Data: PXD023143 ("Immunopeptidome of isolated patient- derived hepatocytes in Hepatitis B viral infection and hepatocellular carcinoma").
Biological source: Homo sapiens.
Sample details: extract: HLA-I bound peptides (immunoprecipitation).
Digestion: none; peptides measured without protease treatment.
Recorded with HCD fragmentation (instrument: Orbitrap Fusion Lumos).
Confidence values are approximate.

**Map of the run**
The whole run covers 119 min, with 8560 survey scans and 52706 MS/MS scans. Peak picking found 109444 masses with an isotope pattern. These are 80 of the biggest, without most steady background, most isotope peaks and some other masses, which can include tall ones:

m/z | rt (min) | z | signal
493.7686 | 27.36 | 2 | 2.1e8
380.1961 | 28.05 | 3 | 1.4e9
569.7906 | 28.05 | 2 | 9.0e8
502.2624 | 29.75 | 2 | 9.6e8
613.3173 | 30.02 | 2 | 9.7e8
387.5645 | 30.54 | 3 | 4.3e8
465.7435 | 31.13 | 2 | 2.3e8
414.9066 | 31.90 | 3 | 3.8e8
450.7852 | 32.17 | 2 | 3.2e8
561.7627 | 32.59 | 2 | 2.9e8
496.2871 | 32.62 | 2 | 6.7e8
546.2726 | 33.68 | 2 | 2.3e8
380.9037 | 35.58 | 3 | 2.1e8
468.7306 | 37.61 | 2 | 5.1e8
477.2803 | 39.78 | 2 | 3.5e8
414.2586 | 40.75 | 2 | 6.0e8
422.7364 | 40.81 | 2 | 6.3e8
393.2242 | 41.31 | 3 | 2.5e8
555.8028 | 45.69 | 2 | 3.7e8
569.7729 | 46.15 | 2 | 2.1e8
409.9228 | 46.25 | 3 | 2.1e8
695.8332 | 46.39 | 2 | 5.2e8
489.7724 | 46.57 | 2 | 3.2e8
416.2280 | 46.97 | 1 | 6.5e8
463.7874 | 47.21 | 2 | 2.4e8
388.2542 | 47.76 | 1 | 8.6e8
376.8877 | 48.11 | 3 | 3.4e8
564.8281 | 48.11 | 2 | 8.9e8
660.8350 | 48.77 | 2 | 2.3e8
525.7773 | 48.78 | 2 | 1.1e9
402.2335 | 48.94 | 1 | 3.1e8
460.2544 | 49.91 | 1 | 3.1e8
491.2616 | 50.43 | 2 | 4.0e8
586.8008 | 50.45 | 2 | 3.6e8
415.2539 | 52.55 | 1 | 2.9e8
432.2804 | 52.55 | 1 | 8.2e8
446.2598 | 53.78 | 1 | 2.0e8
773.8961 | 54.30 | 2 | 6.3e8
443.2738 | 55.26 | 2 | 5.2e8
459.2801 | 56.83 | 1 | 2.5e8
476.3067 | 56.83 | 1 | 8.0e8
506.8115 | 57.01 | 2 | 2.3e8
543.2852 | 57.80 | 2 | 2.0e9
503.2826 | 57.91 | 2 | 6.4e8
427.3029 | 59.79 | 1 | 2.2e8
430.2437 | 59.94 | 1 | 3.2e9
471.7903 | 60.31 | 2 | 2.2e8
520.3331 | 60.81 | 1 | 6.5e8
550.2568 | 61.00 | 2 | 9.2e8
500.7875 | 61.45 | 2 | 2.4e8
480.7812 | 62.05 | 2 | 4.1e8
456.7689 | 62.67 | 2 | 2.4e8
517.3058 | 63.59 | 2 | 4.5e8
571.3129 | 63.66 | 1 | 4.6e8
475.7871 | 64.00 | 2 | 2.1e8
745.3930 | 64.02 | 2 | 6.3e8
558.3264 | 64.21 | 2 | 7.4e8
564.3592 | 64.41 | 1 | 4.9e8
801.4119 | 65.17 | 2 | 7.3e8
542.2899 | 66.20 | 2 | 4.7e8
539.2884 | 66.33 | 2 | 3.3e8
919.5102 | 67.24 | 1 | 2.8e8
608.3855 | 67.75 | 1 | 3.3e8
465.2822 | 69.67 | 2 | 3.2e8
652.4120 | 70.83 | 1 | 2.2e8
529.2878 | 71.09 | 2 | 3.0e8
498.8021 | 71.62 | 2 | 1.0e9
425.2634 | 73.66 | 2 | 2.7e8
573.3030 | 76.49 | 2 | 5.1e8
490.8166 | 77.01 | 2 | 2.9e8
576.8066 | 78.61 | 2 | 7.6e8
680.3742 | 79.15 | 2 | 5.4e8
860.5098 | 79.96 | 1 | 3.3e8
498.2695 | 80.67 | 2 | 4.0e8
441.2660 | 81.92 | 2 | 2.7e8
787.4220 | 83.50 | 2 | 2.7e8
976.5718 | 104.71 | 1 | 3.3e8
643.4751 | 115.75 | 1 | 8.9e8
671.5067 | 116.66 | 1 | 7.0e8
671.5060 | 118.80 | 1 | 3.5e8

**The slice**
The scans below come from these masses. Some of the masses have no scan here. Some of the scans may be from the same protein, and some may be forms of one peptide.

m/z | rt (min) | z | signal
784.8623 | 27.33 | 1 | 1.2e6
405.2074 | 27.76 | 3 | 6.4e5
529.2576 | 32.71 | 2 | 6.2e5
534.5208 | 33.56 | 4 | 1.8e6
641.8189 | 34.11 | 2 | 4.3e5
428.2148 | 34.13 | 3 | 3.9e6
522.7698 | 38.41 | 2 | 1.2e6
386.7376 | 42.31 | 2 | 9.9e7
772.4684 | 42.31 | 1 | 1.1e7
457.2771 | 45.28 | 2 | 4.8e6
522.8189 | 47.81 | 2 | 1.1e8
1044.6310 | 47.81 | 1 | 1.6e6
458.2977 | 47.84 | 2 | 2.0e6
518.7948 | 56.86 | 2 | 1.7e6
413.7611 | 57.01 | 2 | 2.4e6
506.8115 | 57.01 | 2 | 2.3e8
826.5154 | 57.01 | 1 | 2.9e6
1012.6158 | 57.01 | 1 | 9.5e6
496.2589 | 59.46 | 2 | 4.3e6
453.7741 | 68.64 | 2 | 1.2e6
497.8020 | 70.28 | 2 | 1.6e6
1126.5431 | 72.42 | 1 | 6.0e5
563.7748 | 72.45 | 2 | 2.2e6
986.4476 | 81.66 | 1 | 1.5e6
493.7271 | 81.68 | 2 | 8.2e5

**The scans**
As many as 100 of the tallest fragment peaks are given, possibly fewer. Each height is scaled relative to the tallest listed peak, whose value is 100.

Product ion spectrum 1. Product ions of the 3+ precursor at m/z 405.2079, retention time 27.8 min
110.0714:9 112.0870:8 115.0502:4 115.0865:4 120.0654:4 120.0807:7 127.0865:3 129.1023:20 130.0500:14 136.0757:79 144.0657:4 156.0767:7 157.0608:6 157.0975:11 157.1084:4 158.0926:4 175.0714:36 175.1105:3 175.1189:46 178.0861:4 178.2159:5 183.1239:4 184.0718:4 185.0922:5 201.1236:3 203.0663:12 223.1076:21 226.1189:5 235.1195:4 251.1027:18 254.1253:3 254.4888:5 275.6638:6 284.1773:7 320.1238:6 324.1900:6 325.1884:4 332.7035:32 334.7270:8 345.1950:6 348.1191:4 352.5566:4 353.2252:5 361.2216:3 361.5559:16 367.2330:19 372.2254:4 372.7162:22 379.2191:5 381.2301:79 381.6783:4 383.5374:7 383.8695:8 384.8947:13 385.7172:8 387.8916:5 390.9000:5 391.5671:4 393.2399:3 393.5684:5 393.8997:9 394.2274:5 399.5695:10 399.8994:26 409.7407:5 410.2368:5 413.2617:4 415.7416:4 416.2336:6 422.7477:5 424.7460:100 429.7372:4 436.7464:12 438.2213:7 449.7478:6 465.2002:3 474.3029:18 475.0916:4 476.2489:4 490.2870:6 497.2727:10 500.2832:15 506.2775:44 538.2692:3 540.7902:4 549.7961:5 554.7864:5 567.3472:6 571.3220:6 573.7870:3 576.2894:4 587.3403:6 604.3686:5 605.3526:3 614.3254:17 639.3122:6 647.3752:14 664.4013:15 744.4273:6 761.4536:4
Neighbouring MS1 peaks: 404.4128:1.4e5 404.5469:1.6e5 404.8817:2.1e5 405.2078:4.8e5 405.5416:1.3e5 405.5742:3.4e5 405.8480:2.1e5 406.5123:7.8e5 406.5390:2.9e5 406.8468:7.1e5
Ions assigned: y7²⁺ (424.7460) | imm Y (136.0757) | y6²⁺ (381.2301) | y1 (175.1189) | y8²⁺ (506.2775) | a2 (175.0714) | y5²⁺ (332.7035) | y6-NH3²⁺ (372.7162) | internal-SY-CO (223.1076) | internal-SY (251.1027) | y5 (664.4013) | y5-NH3 (647.3752) | b2 (203.0663) | internal-SP-CO (157.0975) | y8-H2O²⁺ (497.2727) | imm H (110.0714) | imm R-NH3 (112.0870) | y4²⁺ (284.1773) | y5-NH3²⁺ (324.1900) | internal-PHVR (490.2870) | y7-NH3²⁺ (416.2336) | internal-PPHVR (587.3403) | y4 (567.3472) | y6-NH3 (744.4273) | y4-NH3²⁺ (275.6638) | y9²⁺ (549.7961) | internal-SP (185.0922) | b3-H2O (348.1191) | y1-H2O (157.1084) | y1-NH3 (158.0926) | y3-NH3 (413.2617) | internal-PH (235.1195) | y6 (761.4536) | y7-H2O²⁺ (415.7416) | y9-H2O²⁺ (540.7902)
Best hit: DSYSPPHVRR [near certain]
From: Ral GTPase-activating protein subunit beta (RALGAPB, Q86X10)

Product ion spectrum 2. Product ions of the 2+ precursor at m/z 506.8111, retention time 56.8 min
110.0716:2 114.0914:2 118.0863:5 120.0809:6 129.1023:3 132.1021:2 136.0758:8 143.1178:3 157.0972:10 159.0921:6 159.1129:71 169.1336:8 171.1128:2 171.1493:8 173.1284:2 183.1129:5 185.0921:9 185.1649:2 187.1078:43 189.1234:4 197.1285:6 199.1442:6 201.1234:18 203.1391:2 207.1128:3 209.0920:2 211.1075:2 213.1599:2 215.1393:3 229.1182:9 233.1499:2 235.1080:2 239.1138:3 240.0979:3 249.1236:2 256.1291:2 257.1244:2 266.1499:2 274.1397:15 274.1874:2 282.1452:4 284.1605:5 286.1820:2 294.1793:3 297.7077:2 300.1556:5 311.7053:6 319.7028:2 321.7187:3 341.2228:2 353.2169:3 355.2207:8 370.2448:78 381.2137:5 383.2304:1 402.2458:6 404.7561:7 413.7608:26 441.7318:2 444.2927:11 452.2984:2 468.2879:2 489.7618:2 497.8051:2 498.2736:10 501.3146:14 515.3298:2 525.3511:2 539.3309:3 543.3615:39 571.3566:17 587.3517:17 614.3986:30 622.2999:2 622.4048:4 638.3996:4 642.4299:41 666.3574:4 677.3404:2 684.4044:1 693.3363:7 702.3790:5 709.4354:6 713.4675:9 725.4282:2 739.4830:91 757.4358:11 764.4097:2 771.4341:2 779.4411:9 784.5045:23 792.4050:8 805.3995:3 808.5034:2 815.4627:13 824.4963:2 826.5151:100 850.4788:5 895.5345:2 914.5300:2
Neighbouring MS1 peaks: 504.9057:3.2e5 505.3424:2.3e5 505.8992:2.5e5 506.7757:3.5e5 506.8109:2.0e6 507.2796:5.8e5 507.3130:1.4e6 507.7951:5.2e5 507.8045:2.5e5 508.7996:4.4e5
Ions assigned: y8 (826.5151) | y7 (739.4830) | y7²⁺ (370.2448) | a2 (159.1129) | b2 (187.1078) | y6 (642.4299) | y5 (543.3615) | y8²⁺ (413.7608) | b3 (274.1397) | y4 (444.2927) | internal-SP-CO (157.0972) | internal-SP (185.0921) | internal-VV-CO (171.1493) | internal-PV-CO (169.1336) | y8-H2O²⁺ (404.7561) | internal-VV (199.1442) | internal-PV (197.1285) | y1 (118.0863) | internal-VSP (284.1605) | internal-PVVRVA (622.4048) | y2 (189.1234) | y6²⁺ (321.7187) | prec-H2O²⁺ (497.8051) | y2-H2O (171.1128) | b8 (824.4963) | b3-H2O (256.1291) | internal-VSP-H2O (266.1499) | y8-H2O (808.5034) | b7 (725.4282) | b9 (895.5345) | internal-PVVR (452.2984) | internal-VSPV (383.2304)
Best hit: SVSPVVRVAV [near certain]
From: Elongation factor 2 (EEF2, P13639)

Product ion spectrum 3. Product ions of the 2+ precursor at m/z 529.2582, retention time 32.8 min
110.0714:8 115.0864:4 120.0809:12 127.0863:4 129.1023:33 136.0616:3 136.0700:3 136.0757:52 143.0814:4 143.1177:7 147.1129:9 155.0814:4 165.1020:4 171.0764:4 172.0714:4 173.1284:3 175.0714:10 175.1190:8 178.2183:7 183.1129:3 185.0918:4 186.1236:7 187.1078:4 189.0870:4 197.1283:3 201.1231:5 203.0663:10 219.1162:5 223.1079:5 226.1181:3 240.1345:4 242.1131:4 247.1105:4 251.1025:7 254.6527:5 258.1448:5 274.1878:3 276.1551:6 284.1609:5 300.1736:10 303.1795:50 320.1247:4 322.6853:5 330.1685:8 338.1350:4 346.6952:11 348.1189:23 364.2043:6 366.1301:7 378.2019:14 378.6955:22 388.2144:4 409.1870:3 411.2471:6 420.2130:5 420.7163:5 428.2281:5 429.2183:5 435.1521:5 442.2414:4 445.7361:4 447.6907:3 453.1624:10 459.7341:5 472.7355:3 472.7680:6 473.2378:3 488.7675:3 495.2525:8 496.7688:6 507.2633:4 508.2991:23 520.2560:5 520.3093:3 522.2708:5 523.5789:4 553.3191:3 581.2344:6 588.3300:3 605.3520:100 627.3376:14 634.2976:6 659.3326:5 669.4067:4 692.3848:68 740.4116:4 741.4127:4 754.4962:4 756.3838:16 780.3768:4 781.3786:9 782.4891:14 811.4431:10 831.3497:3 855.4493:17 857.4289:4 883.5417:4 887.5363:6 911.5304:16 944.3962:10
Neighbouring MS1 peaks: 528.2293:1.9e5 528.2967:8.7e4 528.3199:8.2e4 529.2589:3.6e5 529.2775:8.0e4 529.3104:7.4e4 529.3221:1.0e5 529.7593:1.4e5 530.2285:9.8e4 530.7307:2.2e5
Compared with scan 1, this peptide measures about 156.10 Da lighter. Recurring here: scan 1's b2 and y1. Moved by the same mass, divided by the ion's charge: that scan's y4 to 411.2471 (y3 here), y5 to 508.2991 (y4 here), y5²⁺ to 254.6527 (y4²⁺ here), y6 to 605.3520 (y5 here), y6²⁺ to 303.1795 (y5²⁺ here).
Ions assigned: y5 (605.3520) | y6 (692.3848) | imm Y (136.0757) | y5²⁺ (303.1795) | b3-H2O (348.1189) | y4 (508.2991) | y7 (855.4493) | y6²⁺ (346.6952) | a2 (175.0714) | b2 (203.0663) | b4 (453.1624) | imm H (110.0714) | y1 (175.1190) | internal-SY (251.1025) | b3 (366.1301) | y3 (411.2471) | internal-SY-CO (223.1079) | prec-H2O²⁺ (520.2560) | b4-H2O (435.1521) | y4²⁺ (254.6527) | y7²⁺ (428.2281) | a3 (338.1350) | internal-SP (185.0918) | y5-NH3 (588.3300) | y2 (274.1878)
Best hit: DSYSPPHVR [near certain]
From: Ral GTPase-activating protein subunit beta (RALGAPB, Q86X10)
Probable second peptide in the scan: ISTPHIRSM[+15.9949], charge 2, m/z 529.28; its peaks: b2 (201.1231) | y3 (409.1870) | y4 (522.2708) | y5 (659.3326) | y6 (756.3838) | y7 (857.4289)

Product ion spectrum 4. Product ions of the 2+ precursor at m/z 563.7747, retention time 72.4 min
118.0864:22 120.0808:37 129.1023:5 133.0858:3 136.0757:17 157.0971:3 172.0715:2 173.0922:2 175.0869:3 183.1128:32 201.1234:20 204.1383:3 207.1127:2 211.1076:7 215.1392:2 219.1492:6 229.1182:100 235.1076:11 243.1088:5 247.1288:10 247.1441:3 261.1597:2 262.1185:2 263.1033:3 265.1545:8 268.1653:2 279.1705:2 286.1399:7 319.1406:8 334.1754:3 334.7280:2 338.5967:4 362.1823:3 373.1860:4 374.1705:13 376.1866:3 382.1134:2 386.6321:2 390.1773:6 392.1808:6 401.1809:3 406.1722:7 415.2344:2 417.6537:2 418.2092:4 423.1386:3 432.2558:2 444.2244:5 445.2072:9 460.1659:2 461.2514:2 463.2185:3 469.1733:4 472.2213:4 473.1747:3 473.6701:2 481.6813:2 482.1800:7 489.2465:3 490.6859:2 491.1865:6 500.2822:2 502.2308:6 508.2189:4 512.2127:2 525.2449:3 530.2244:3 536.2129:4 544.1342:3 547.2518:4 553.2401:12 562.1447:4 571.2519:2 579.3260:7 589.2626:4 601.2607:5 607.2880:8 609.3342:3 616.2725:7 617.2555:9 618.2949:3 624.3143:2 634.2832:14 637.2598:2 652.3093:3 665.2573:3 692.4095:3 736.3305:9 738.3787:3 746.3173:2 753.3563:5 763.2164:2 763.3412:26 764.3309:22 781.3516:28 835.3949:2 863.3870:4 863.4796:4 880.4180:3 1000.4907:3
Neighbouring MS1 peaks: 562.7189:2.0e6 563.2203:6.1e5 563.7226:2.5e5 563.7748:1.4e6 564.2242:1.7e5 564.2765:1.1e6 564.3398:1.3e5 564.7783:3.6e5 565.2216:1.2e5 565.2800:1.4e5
Ions assigned: b2 (229.1182) | imm F (120.0808) | b7 (781.3516) | b7-H2O (763.3412) | b7-NH3 (764.3309) | y1 (118.0864) | a2 (201.1234) | imm Y (136.0757) | b6 (634.2832) | b3-H2O (374.1705) | internal-YA (235.1076) | y2 (247.1288) | b6-NH3 (617.2555) | b4-H2O (445.2072) | internal-GNF (319.1406) | internal-YAGN (406.1722) | b6-H2O (616.2725) | b2-H2O (211.1076) | internal-FV-CO (219.1492) | internal-AGNF (390.1773) | b5-H2O (502.2308) | b3 (392.1808) | a7 (753.3563) | internal-AGN (243.1088) | b8-NH3 (863.3870) | internal-GNFV (418.2092) | internal-VYA (334.1754) | internal-FV (247.1441) | internal-FVE (376.1866) | b8 (880.4180) | b4 (463.2185) | internal-GN (172.0715) | internal-NF (262.1185) | internal-YA-CO (207.1127)
Best hit: EVYAGNFVEV [near certain]
From: DnaJ homolog subfamily B member 11 (DNAJB11, Q9UBS4)

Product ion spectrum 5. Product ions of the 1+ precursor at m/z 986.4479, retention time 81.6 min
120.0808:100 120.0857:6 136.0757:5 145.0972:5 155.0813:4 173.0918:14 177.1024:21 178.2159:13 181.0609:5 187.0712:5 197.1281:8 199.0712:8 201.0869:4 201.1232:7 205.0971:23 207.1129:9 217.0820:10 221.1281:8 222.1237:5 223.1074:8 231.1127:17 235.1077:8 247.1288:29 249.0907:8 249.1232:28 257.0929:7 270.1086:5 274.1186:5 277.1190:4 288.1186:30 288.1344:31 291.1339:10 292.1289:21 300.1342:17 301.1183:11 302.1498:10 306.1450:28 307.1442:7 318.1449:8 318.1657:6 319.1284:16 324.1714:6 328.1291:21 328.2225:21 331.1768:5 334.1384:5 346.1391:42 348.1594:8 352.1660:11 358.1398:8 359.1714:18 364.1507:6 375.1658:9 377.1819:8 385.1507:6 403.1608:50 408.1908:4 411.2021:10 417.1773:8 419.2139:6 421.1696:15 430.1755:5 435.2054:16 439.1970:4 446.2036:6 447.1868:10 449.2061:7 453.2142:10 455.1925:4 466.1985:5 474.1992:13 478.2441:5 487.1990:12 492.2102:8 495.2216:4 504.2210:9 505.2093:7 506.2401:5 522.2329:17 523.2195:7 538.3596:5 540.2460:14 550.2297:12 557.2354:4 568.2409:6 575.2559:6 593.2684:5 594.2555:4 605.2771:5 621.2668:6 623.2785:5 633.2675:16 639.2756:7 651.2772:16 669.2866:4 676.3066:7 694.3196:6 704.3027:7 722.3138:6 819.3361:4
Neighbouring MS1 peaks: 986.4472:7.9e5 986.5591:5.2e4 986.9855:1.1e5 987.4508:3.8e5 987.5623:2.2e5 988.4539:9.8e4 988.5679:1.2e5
Ions assigned: imm F (120.0808) | b4-H2O (403.1608) | internal-GFT-H2O (288.1344) | internal-TAD (288.1186) | y2 (247.1288) | internal-GFT (306.1450) | internal-SFG (292.1289) | b6-H2O (651.2772) | b4 (421.1696) | a5 (540.2460) | b5-H2O (550.2297) | internal-FGF (352.1660) | b2 (217.0820) | internal-FGFT (453.2142) | internal-GFTA (377.1819) | b5 (568.2409) | y4 (419.2139) | y3 (318.1657) | b3 (364.1507) | b7-H2O (722.3138) | internal-TAD-H2O (270.1086) | internal-SFG-H2O (274.1186) | internal-SFGF (439.1970) | b6 (669.2866)
Best hit: ESFGFTADL [near certain]
From: Elongation factor 2 (EEF2, P13639)

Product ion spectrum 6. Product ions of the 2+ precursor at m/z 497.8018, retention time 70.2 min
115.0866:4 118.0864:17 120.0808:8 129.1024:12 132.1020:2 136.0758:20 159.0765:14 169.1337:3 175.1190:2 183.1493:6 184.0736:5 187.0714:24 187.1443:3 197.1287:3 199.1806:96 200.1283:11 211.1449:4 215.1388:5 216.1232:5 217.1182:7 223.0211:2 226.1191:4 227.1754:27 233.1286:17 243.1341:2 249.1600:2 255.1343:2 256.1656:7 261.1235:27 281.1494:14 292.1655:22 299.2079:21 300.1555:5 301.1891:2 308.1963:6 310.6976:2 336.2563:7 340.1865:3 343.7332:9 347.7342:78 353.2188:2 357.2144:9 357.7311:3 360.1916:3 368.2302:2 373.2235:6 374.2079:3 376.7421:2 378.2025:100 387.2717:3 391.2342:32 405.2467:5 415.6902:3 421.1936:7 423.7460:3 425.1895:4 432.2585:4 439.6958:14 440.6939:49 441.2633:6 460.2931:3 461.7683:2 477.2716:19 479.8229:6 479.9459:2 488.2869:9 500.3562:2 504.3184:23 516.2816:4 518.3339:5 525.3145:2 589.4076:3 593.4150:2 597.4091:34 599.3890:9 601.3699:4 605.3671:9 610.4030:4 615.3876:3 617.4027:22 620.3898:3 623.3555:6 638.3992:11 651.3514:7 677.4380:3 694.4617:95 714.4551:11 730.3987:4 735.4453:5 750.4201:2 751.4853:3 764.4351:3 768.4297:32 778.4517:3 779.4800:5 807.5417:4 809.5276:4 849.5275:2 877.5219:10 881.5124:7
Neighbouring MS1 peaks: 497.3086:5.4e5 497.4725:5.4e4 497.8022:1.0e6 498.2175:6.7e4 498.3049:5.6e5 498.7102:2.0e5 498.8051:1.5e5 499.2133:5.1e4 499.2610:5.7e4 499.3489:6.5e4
Ions assigned: y3 (378.2025) | a2 (199.1806) | internal-YKV (391.2342) | y6 (768.4297) | b2 (227.1754) | internal-LYKV (504.3184) | b5 (617.4027) | imm Y (136.0758) | y4 (477.2716) | y1 (118.0864) | y2 (281.1494) | b6 (714.4551) | b7 (877.5219) | internal-YKVP (488.2869) | y5 (605.3671) | b5-H2O (599.3890) | y7 (881.5124) | y7²⁺ (441.2633) | internal-LYK (405.2467) | b4 (518.3339) | b6²⁺ (357.7311) | a5 (589.4076) | y3-H2O (360.1916) | a7 (849.5275)
Best hit: LLYKVPYV [near certain]
From: Amyloid beta precursor like protein 2 (APLP2, Q06481)

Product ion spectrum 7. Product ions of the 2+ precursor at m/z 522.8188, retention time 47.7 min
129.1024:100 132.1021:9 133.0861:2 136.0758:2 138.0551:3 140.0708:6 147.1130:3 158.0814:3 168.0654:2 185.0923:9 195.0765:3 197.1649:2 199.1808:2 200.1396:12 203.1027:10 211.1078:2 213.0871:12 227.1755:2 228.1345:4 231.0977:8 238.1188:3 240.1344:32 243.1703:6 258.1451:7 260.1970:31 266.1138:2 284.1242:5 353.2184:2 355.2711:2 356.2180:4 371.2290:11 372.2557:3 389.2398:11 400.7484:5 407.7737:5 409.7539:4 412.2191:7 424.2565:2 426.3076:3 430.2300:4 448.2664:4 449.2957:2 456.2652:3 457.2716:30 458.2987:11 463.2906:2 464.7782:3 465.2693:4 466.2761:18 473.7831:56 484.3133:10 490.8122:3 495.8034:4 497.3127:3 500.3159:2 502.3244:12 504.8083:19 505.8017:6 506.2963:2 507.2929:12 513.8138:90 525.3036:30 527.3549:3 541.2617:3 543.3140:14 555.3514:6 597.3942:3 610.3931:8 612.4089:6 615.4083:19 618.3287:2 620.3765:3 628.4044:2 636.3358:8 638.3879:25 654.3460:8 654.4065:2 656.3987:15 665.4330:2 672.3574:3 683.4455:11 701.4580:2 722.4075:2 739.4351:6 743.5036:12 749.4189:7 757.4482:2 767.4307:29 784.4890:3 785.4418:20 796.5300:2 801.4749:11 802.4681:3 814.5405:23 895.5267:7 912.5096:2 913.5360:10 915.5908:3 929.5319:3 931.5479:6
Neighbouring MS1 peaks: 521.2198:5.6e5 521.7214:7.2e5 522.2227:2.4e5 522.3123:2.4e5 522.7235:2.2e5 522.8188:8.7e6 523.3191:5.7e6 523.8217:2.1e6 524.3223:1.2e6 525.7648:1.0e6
Ions assigned: prec-H2O²⁺ (513.8138) | internal-EK-H2O (240.1344) | y2 (260.1970) | b5-H2O (525.3036) | b8²⁺ (457.2716) | b7-H2O (767.4307) | b6-H2O (638.3879) | y7 (814.5405) | b7 (785.4418) | y5 (615.4083) | b6 (656.3987) | b5 (543.3140) | internal-AK (200.1396) | y4 (502.3244) | b2-H2O (213.0871) | y6 (743.5036) | y3-H2O (371.2290) | y8²⁺ (458.2987) | y3 (389.2398) | a2 (203.1027) | b8 (913.5360) | y4-H2O (484.3133) | y1 (132.1021) | b2 (231.0977) | b4-H2O (412.2191) | b8-H2O (895.5267) | internal-EK (258.1451) | y2-NH3 (243.1703) | y7²⁺ (407.7737) | b3-H2O (284.1242) | b4 (430.2300) | internal-LIE (356.2180) | b8-H2O²⁺ (448.2664) | internal-AKLI (426.3076) | y8 (915.5908) | y5-H2O (597.3942) | y6²⁺ (372.2557) | a6 (628.4044) | internal-LI (227.1755) | internal-KLI (355.2711) | y7-H2O (796.5300) | a7 (757.4482) | internal-LI-CO (199.1808) | y8-H2O²⁺ (449.2957)
Best hit: ETAKLIEKL [near certain]
From: Elongation factor 2 (EEF2, P13639)

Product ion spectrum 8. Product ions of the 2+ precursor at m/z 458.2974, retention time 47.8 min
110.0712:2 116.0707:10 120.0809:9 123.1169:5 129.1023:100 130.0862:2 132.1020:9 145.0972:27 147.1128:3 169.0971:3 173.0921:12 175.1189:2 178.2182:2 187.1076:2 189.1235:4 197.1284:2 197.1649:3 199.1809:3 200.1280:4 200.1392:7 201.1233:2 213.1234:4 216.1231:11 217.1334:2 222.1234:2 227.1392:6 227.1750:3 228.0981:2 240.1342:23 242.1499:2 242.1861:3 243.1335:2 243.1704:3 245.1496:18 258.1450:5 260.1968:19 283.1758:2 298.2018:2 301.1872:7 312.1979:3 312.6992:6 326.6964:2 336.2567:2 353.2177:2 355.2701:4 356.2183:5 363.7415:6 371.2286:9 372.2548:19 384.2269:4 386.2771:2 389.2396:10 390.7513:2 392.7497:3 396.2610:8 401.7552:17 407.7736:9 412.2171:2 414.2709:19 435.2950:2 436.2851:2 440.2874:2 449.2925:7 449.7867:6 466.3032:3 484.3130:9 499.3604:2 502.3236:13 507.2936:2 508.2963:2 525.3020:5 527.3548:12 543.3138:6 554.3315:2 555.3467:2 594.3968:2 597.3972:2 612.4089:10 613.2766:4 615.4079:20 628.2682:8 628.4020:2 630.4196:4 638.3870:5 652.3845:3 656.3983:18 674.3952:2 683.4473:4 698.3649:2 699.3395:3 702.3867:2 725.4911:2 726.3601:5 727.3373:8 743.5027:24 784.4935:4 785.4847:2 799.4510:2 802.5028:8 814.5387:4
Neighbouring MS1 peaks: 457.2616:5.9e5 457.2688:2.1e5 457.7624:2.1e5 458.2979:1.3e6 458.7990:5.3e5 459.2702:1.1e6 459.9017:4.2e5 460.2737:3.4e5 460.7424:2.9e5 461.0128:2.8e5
Relative to scan 7, the neutral mass is about 129.04 Da lighter. Recurring here: that scan's y2, y3, y4, y5, y6, y6²⁺, y7 and y7²⁺. Moved by the same mass: scan 7's b4 to 301.1872 (b3 here), b5 to 414.2709 (b4 here), b6 to 527.3548 (b5 here), b7 to 656.3983 (b6 here), b8 to 784.4935 (b7 here).
Ions assigned: a2 (145.0972) | y6 (743.5027) | internal-EK-H2O (240.1342) | y5 (615.4079) | y2 (260.1968) | y6²⁺ (372.2548) | b4 (414.2709) | b6 (656.3983) | y4 (502.3236) | b5 (527.3548) | b2 (173.0921) | y3 (389.2396) | y4-H2O (484.3130) | y3-H2O (371.2286) | y7²⁺ (407.7736) | y1 (132.1020) | b4-H2O (396.2610) | internal-AK (200.1392) | prec-H2O²⁺ (449.2925) | b3 (301.1872) | y6-NH3²⁺ (363.7415) | prec-NH3²⁺ (449.7867) | internal-EK (258.1450) | b6-H2O (638.3870) | internal-LIE (356.2183) | internal-KLI (355.2701) | y7 (814.5387) | b7 (784.4935) | internal-LI (227.1750) | y2-H2O (242.1861) | b7²⁺ (392.7497) | internal-LI-CO (199.1809) | y2-NH3 (243.1704) | y5-H2O (597.3972) | b3-H2O (283.1758) | a5 (499.3604) | a4 (386.2771) | y6-H2O (725.4911) | internal-IE (243.1335) | a6 (628.4020)
Best hit: TAKLIEKL [near certain]
From: Elongation factor 2 (EEF2, P13639)

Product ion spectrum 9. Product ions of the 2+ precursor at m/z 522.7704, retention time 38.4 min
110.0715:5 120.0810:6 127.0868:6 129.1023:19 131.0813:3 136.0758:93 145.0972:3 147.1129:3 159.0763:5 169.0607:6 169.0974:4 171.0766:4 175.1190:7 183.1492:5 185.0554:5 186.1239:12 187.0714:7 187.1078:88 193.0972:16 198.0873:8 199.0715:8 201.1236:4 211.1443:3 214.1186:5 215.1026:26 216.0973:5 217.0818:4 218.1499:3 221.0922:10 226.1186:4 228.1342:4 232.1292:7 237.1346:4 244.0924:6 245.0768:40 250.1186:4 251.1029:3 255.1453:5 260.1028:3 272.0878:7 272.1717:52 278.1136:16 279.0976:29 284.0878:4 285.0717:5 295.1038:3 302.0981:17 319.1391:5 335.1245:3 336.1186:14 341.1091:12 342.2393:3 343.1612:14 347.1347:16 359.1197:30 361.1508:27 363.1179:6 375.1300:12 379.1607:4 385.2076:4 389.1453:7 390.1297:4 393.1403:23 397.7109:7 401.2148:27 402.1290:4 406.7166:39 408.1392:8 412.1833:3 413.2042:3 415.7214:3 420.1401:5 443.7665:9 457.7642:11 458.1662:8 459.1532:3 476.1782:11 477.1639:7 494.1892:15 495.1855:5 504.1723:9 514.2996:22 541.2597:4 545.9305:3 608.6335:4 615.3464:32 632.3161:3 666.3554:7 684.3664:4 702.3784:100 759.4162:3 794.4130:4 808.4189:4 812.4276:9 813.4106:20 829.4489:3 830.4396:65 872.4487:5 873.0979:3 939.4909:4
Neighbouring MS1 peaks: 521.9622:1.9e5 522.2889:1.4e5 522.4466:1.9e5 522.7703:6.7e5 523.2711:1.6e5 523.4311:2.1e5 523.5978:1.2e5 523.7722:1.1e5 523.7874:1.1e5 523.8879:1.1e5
Ions assigned: y6 (702.3784) | a2 (187.1078) | y7 (830.4396) | y2 (272.1717) | y7-H2O²⁺ (406.7166) | y5 (615.3464) | y3 (401.2148) | b2 (215.1026) | y4 (514.2996) | y7-NH3 (813.4106) | b3 (343.1612) | y7-H2O (812.4276) | internal-QS-H2O (198.0873) | y1 (175.1190) | internal-QS (216.0973) | y2-NH3 (255.1453) | internal-VQ (228.1342) | y6-H2O (684.3664) | y7²⁺ (415.7214) | b4-H2O (412.1833)
Best hit: DVQSTIEPR [near certain]
From: RCC1 and BTB domain-containing protein 2 (RCBTB2, O95199)

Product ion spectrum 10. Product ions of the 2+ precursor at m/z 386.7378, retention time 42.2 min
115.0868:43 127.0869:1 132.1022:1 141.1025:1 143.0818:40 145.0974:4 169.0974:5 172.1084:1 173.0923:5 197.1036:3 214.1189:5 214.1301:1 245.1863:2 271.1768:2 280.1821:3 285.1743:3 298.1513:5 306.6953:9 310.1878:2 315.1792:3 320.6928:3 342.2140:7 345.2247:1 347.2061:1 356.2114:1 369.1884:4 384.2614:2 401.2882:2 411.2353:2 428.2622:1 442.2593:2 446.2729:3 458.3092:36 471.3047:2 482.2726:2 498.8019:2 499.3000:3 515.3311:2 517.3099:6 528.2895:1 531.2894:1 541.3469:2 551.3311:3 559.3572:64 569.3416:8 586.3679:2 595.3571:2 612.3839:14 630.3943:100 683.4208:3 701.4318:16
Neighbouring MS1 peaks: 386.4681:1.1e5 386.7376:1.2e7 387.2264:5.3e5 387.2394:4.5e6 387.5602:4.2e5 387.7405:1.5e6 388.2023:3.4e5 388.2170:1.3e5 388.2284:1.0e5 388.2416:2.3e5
Ions assigned: y6 (630.3943) | y5 (559.3572) | a2 (115.0868) | b2 (143.0818) | y4 (458.3092) | y7 (701.4318) | y6-H2O (612.3839) | y6-H2O²⁺ (306.6953) | y7-H2O²⁺ (342.2140) | b3 (214.1189) | internal-AT (173.0923) | internal-AT-CO (145.0974) | y7-H2O (683.4208) | y5²⁺ (280.1821) | internal-TGR (315.1792) | y5-H2O (541.3469) | y2 (245.1863) | y5-H2O²⁺ (271.1768) | y3-NH3 (384.2614) | y3 (401.2882) | y1 (132.1022) | internal-TGRL (428.2622) | internal-GR (214.1301) | b6 (528.2895)
Best hit: AAATGRLL [near certain]
From: Amyloid beta precursor like protein 2 (APLP2, Q06481)

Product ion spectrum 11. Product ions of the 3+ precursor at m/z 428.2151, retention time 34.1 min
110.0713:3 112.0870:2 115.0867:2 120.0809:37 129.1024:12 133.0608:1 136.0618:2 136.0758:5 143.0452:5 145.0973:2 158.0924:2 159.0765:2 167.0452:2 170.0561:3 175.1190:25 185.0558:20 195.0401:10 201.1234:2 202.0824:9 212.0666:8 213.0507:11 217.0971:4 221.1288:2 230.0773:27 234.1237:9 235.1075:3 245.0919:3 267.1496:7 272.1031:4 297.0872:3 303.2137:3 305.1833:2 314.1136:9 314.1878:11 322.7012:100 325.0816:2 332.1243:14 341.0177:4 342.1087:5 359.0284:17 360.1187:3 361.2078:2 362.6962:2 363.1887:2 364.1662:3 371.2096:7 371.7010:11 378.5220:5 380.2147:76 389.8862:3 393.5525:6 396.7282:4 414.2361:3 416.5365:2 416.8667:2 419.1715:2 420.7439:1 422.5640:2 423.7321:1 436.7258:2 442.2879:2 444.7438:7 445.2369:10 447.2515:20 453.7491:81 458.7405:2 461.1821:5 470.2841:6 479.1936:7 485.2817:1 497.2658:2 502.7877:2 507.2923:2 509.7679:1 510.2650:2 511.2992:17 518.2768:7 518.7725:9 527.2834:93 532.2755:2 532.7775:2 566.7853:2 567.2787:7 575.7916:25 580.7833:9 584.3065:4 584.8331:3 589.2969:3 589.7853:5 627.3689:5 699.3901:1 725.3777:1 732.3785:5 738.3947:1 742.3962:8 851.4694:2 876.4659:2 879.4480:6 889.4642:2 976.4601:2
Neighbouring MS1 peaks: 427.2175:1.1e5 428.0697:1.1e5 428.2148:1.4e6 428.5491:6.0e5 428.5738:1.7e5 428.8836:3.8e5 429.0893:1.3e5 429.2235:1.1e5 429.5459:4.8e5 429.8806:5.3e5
Ions assigned: y5²⁺ (322.7012) | y8²⁺ (527.2834) | y7²⁺ (453.7491) | y6²⁺ (380.2147) | imm F (120.0809) | b2 (230.0773) | y1 (175.1190) | y9-NH3²⁺ (575.7916) | b2-NH3 (213.0507) | y6-NH3²⁺ (371.7010) | y5-NH3²⁺ (314.1878) | y7-NH3²⁺ (445.2369) | a2 (202.0824) | y8-NH3²⁺ (518.7725) | b2-H2O (212.0666) | y6-NH3 (742.3962) | y6-H2O²⁺ (371.2096) | y7-H2O²⁺ (444.7438) | y8-H2O²⁺ (518.2768) | internal-GQRK (470.2841) | y5-NH3 (627.3689) | y9²⁺ (584.3065) | y2 (303.2137) | b3-NH3 (360.1187) | y7-NH3 (889.4642) | imm R-NH3 (112.0870) | y1-NH3 (158.0924) | y3-NH3 (442.2879)
Best hit: DNFFDGQRKR [near certain]
From: Protein salvador homolog 1 (SAV1, Q9H4B6)

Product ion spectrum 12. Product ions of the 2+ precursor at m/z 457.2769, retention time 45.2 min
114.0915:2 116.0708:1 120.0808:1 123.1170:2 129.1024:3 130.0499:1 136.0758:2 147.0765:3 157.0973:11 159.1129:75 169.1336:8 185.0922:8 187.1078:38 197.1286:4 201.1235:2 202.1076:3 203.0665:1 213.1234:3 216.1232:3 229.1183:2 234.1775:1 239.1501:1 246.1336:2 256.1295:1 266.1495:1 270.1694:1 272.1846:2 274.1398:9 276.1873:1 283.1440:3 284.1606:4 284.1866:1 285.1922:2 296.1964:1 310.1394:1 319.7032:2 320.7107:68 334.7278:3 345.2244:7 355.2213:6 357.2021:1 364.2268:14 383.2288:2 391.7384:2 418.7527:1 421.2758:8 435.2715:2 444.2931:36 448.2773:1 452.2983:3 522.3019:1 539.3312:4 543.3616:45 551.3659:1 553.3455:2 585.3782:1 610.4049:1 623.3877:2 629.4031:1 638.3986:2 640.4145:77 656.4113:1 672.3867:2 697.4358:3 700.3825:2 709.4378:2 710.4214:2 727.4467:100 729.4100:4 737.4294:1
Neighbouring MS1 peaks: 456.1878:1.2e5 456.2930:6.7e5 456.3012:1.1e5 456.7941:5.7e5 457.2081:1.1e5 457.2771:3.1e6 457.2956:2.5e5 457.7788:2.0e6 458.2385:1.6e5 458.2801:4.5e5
Against scan 2, the neutral mass is about 99.07 Da lighter. The peaks in common include that scan's b2 and b3. Moved by the same mass, divided by the ion's charge: scan 2's y4 to 345.2244 (y3 here), y5 to 444.2931 (y4 here), y6 to 543.3616 (y5 here), y6²⁺ to 272.1846 (y5²⁺ here), y7 to 640.4145 (y6 here).
Ions assigned: y7 (727.4467) | y6 (640.4145) | a2 (159.1129) | y6²⁺ (320.7107) | y5 (543.3616) | b2 (187.1078) | y4 (444.2931) | y7²⁺ (364.2268) | internal-SP-CO (157.0973) | b3 (274.1398) | internal-SP (185.0922) | internal-PV-CO (169.1336) | y3 (345.2244) | y7-H2O²⁺ (355.2213) | internal-VSP (284.1606) | internal-PV (197.1286) | internal-PVVR (452.2983) | y5²⁺ (272.1846) | y7-NH3 (710.4214) | y7-H2O (709.4378) | y6-NH3 (623.3877) | internal-VSPV (383.2288) | internal-VSP-H2O (266.1495) | b3-H2O (256.1295) | internal-PVV (296.1964) | internal-PVVRV (551.3659)
Best hit: SVSPVVRVA [near certain]
From: Elongation factor 2 (EEF2, P13639)

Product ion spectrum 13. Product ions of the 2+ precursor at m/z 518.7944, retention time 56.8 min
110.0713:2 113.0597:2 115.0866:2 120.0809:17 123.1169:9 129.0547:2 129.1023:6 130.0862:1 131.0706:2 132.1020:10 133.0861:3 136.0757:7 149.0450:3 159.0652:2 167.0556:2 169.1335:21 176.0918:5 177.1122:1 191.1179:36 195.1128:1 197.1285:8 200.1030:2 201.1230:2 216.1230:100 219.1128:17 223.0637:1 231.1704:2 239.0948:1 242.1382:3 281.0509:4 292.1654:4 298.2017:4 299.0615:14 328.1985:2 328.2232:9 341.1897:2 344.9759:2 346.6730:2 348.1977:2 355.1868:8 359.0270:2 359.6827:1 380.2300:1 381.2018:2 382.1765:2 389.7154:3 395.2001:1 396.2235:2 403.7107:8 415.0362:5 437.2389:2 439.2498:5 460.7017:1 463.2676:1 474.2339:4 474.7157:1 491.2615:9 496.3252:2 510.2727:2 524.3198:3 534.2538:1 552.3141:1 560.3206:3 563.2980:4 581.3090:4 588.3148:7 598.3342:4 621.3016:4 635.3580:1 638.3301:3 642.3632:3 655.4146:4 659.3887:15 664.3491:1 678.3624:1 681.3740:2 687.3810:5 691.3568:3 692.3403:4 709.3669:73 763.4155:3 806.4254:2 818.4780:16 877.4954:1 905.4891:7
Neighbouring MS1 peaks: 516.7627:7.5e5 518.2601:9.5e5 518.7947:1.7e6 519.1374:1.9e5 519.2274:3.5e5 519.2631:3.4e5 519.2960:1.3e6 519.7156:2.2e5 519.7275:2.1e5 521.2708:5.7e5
Ions assigned: b6 (709.3669) | a2 (191.1179) | internal-PV-CO (169.1335) | imm F (120.0809) | b2 (219.1128) | y7 (818.4780) | y1 (132.1020) | internal-YKAQ (491.2615) | y3 (328.2232) | b6²⁺ (355.1868) | b7²⁺ (403.7107) | internal-PV (197.1285) | b8 (905.4891) | imm Y (136.0757) | b5 (581.3090) | internal-YK (292.1654) | y6 (655.4146) | b6-NH3 (692.3403) | b5-H2O (563.2980) | b6-H2O (691.3568) | b6-NH3²⁺ (346.6730) | b3 (382.1765) | internal-KAQ (328.1985) | y2 (231.1704) | internal-AQ (200.1030) | a6 (681.3740) | b7 (806.4254) | b4 (510.2727) | internal-AQPV (396.2235) | b7-NH3²⁺ (395.2001) | a8 (877.4954)
Best hit: AFYKAQPVI [near certain]
From: Protein argonaute-2 (AGO2, Q9UKV8) (or a close relative)

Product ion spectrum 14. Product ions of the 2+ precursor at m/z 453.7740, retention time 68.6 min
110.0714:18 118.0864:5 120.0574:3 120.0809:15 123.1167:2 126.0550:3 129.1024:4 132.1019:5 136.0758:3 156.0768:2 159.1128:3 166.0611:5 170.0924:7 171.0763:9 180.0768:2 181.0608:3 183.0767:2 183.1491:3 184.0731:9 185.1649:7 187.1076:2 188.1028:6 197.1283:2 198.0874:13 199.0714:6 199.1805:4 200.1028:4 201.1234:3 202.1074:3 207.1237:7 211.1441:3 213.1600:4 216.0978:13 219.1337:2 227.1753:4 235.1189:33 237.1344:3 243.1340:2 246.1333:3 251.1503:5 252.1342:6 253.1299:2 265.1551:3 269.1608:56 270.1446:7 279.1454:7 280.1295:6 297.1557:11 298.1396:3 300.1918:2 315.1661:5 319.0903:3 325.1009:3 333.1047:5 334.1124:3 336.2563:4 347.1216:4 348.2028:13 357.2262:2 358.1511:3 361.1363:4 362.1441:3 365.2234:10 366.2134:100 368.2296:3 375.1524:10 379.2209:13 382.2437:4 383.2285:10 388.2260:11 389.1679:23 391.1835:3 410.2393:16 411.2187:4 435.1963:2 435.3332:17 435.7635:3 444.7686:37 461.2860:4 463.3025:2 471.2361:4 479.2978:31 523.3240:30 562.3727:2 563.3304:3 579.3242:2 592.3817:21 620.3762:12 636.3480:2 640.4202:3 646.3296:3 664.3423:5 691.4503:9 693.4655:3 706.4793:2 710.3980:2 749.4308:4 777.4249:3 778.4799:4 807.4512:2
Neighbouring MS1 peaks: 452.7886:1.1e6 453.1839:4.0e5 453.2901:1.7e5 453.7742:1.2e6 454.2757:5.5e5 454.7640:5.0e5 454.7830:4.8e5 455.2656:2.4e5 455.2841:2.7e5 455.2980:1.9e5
Ions assigned: y3 (366.2134) | y2 (269.1608) | prec-H2O²⁺ (444.7686) | internal-PH (235.1189) | y4 (479.2978) | b5-H2O (523.3240) | y5 (592.3817) | imm H (110.0714) | b4-H2O (410.2393) | y3-H2O (348.2028) | b7-H2O²⁺ (379.2209) | b2-H2O (198.0874) | b2 (216.0978) | b6-H2O (620.3762) | b3-H2O (297.1557) | b7²⁺ (388.2260) | y6 (691.4503) | internal-PH-CO (207.1237) | internal-VI-CO (185.1649) | b2-NH3 (199.0714) | a2 (188.1028) | y2-H2O (251.1503) | y1 (132.1019) | b3 (315.1661) | y4-H2O (461.2860) | y7 (778.4799) | internal-VI (213.1600) | internal-IL (227.1753) | internal-IL-CO (199.1805) | b3-NH3 (298.1396) | internal-LP-CO (183.1491) | internal-SV-CO (159.1128) | internal-LP (211.1441) | internal-SVI (300.1918) | internal-SV (187.1076)
Best hit: QSVILPHL [near certain]
From: RCC1 and BTB domain-containing protein 2 (RCBTB2, O95199) (or a close relative)

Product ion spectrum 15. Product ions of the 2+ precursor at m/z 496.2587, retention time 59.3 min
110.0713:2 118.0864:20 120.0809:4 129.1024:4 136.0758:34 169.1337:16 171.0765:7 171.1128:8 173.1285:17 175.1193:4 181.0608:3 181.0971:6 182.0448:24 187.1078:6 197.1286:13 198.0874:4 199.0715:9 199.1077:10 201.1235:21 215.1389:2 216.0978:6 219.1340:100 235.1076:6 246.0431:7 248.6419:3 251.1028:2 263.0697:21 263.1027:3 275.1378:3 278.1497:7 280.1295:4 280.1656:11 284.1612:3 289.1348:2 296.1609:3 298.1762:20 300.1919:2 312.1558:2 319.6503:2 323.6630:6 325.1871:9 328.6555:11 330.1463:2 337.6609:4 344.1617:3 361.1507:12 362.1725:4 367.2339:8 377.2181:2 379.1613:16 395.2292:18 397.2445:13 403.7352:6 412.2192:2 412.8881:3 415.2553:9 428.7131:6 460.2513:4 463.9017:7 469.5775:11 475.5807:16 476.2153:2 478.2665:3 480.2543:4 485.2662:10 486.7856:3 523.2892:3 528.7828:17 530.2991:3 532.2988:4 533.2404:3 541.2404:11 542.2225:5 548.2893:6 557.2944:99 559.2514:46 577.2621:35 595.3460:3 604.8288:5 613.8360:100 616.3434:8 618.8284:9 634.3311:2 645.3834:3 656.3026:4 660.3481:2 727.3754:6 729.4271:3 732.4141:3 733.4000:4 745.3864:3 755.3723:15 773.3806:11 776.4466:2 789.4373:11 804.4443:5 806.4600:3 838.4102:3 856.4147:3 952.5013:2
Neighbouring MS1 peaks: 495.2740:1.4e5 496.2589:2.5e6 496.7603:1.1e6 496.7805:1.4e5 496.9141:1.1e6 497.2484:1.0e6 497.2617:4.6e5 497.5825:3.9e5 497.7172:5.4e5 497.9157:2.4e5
Ions assigned: y2 (219.1340) | b5-H2O (559.2514) | b5 (577.2621) | imm Y (136.0758) | y2-H2O (201.1235) | y1 (118.0864) | internal-TPV (298.1762) | internal-PTPV (395.2292) | b3 (379.1613) | b7-H2O (755.3723) | y4-H2O (397.2445) | b3-H2O (361.1507) | b7 (773.3806) | internal-TPV-H2O (280.1656) | b2-NH3 (199.0715) | y4 (415.2553) | internal-PTP-H2O (278.1497) | b2 (216.0978) | b6-H2O (656.3026) | internal-YPT (362.1725) | b2-H2O (198.0874) | a7 (745.3864) | y6-H2O (595.3460) | internal-PTP (296.1609) | b8-H2O (856.4147) | internal-YPT-H2O (344.1617) | b4 (476.2153) | y3-H2O (300.1919)
Best hit: QSYPTPVTV [near certain]
From: RCC1 and BTB domain-containing protein 2 (RCBTB2, O95199)

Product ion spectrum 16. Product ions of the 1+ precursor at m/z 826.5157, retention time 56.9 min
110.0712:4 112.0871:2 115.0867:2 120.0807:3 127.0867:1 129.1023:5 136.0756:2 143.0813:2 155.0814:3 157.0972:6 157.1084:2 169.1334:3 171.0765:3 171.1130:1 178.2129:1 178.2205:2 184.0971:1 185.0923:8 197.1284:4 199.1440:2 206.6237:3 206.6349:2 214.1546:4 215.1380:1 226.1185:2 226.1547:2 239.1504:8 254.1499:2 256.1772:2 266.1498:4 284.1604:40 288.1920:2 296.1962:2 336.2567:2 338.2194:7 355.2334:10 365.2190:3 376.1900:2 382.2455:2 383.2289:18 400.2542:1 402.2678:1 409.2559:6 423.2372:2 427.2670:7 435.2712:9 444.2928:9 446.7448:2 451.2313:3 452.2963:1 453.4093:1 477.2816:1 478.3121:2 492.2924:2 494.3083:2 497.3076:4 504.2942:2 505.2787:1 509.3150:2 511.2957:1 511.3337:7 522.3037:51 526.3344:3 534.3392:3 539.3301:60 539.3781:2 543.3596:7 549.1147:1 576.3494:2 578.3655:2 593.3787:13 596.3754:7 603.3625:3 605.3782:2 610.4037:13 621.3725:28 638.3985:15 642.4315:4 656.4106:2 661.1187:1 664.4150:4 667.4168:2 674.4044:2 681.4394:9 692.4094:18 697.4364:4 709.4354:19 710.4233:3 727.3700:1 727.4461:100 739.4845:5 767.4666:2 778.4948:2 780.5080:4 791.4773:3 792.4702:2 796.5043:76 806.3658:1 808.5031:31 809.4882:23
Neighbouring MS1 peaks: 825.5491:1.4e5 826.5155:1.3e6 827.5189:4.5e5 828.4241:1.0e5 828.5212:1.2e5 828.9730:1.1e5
Against scan 2, this peptide measures about 186.10 Da lighter. Shared peaks include scan 2's y4, y5, y6 and y7. Moved by the same mass: scan 2's b7 to 539.3301 (b5 here), b8 to 638.3985 (b6 here), b9 to 709.4354 (b7 here).
Ions assigned: b5 (539.3301) | b5-NH3 (522.3037) | b3 (284.1604) | prec-H2O (808.5031) | b6-NH3 (621.3725) | prec-NH3 (809.4882) | b7 (709.4354) | b4 (383.2289) | b7-NH3 (692.4094) | b6 (638.3985) | a6 (610.4037) | a4 (355.2334) | y4 (444.2928) | a7 (681.4394) | b2 (185.0923) | a5 (511.3337) | y5 (543.3596) | y4-NH3 (427.2670) | a2 (157.0972) | y7 (739.4845) | internal-PV (197.1284) | y6 (642.4315) | internal-PV-CO (169.1334) | y5-NH3 (526.3344) | b4-H2O (365.2190) | imm R-NH3 (112.0871) | internal-VV (199.1440) | internal-VR (256.1772) | internal-PVV (296.1962) | y3 (288.1920) | y2-H2O (171.1130) | internal-PVVR (452.2963)
Best hit: SPVVRVAV [near certain]
From: Elongation factor 2 (EEF2, P13639)

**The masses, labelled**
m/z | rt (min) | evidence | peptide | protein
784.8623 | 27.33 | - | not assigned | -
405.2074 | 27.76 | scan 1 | DSYSPPHVRR | RALGAPB
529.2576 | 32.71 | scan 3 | DSYSPPHVR | RALGAPB
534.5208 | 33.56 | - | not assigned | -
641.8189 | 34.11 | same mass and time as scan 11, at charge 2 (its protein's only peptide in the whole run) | DNFFDGQRKR | SAV1 (rests on one peptide)
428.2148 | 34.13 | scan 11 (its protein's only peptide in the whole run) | DNFFDGQRKR | SAV1 (rests on one peptide)
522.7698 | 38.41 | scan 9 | DVQSTIEPR | RCBTB2
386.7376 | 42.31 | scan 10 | AAATGRLL | APLP2
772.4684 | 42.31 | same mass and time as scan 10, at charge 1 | AAATGRLL | APLP2
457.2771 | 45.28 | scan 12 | SVSPVVRVA | EEF2
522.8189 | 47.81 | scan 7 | ETAKLIEKL | EEF2
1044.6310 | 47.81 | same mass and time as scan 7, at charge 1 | ETAKLIEKL | EEF2
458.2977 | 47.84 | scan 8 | TAKLIEKL | EEF2
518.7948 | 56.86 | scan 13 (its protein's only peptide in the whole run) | AFYKAQPVI | AGO2 (or a close relative) (rests on one peptide)
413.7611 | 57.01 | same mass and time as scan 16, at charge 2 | SPVVRVAV | EEF2
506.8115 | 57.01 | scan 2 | SVSPVVRVAV | EEF2
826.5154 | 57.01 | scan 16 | SPVVRVAV | EEF2
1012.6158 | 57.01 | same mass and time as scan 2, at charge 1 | SVSPVVRVAV | EEF2
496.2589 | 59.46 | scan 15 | QSYPTPVTV | RCBTB2
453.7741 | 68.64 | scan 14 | QSVILPHL | RCBTB2 (or a close relative)
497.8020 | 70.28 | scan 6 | LLYKVPYV | APLP2
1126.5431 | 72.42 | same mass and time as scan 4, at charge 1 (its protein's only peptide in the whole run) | EVYAGNFVEV | DNAJB11 (rests on one peptide)
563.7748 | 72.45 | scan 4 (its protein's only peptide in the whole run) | EVYAGNFVEV | DNAJB11 (rests on one peptide)
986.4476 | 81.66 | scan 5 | ESFGFTADL | EEF2
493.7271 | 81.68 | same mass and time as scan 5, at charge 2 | ESFGFTADL | EEF2

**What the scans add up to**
- Scans 1 and 3: 2 peptides of Ral GTPase-activating protein subunit beta (RALGAPB, Q86X10). These scans cover residues 1450-1459 of its 1494 residues.
- Scans 2, 5, 7, 8, 12 and 16: 6 peptides of Elongation factor 2 (EEF2, P13639). These scans cover residues 311-319, 500-509 and 792-800 of its 858 residues.
- Scans 6 and 10: 2 peptides of Amyloid beta precursor like protein 2 (APLP2, Q06481). These scans cover residues 9-16 and 546-553 of its 763 residues.
- Scans 9, 14 and 15: 3 peptides of RCC1 and BTB domain-containing protein 2 (RCBTB2, O95199). These scans cover residues 82-90, 297-305 and 340-347 of its 551 residues. 1 of the peptides could also come from a close relative.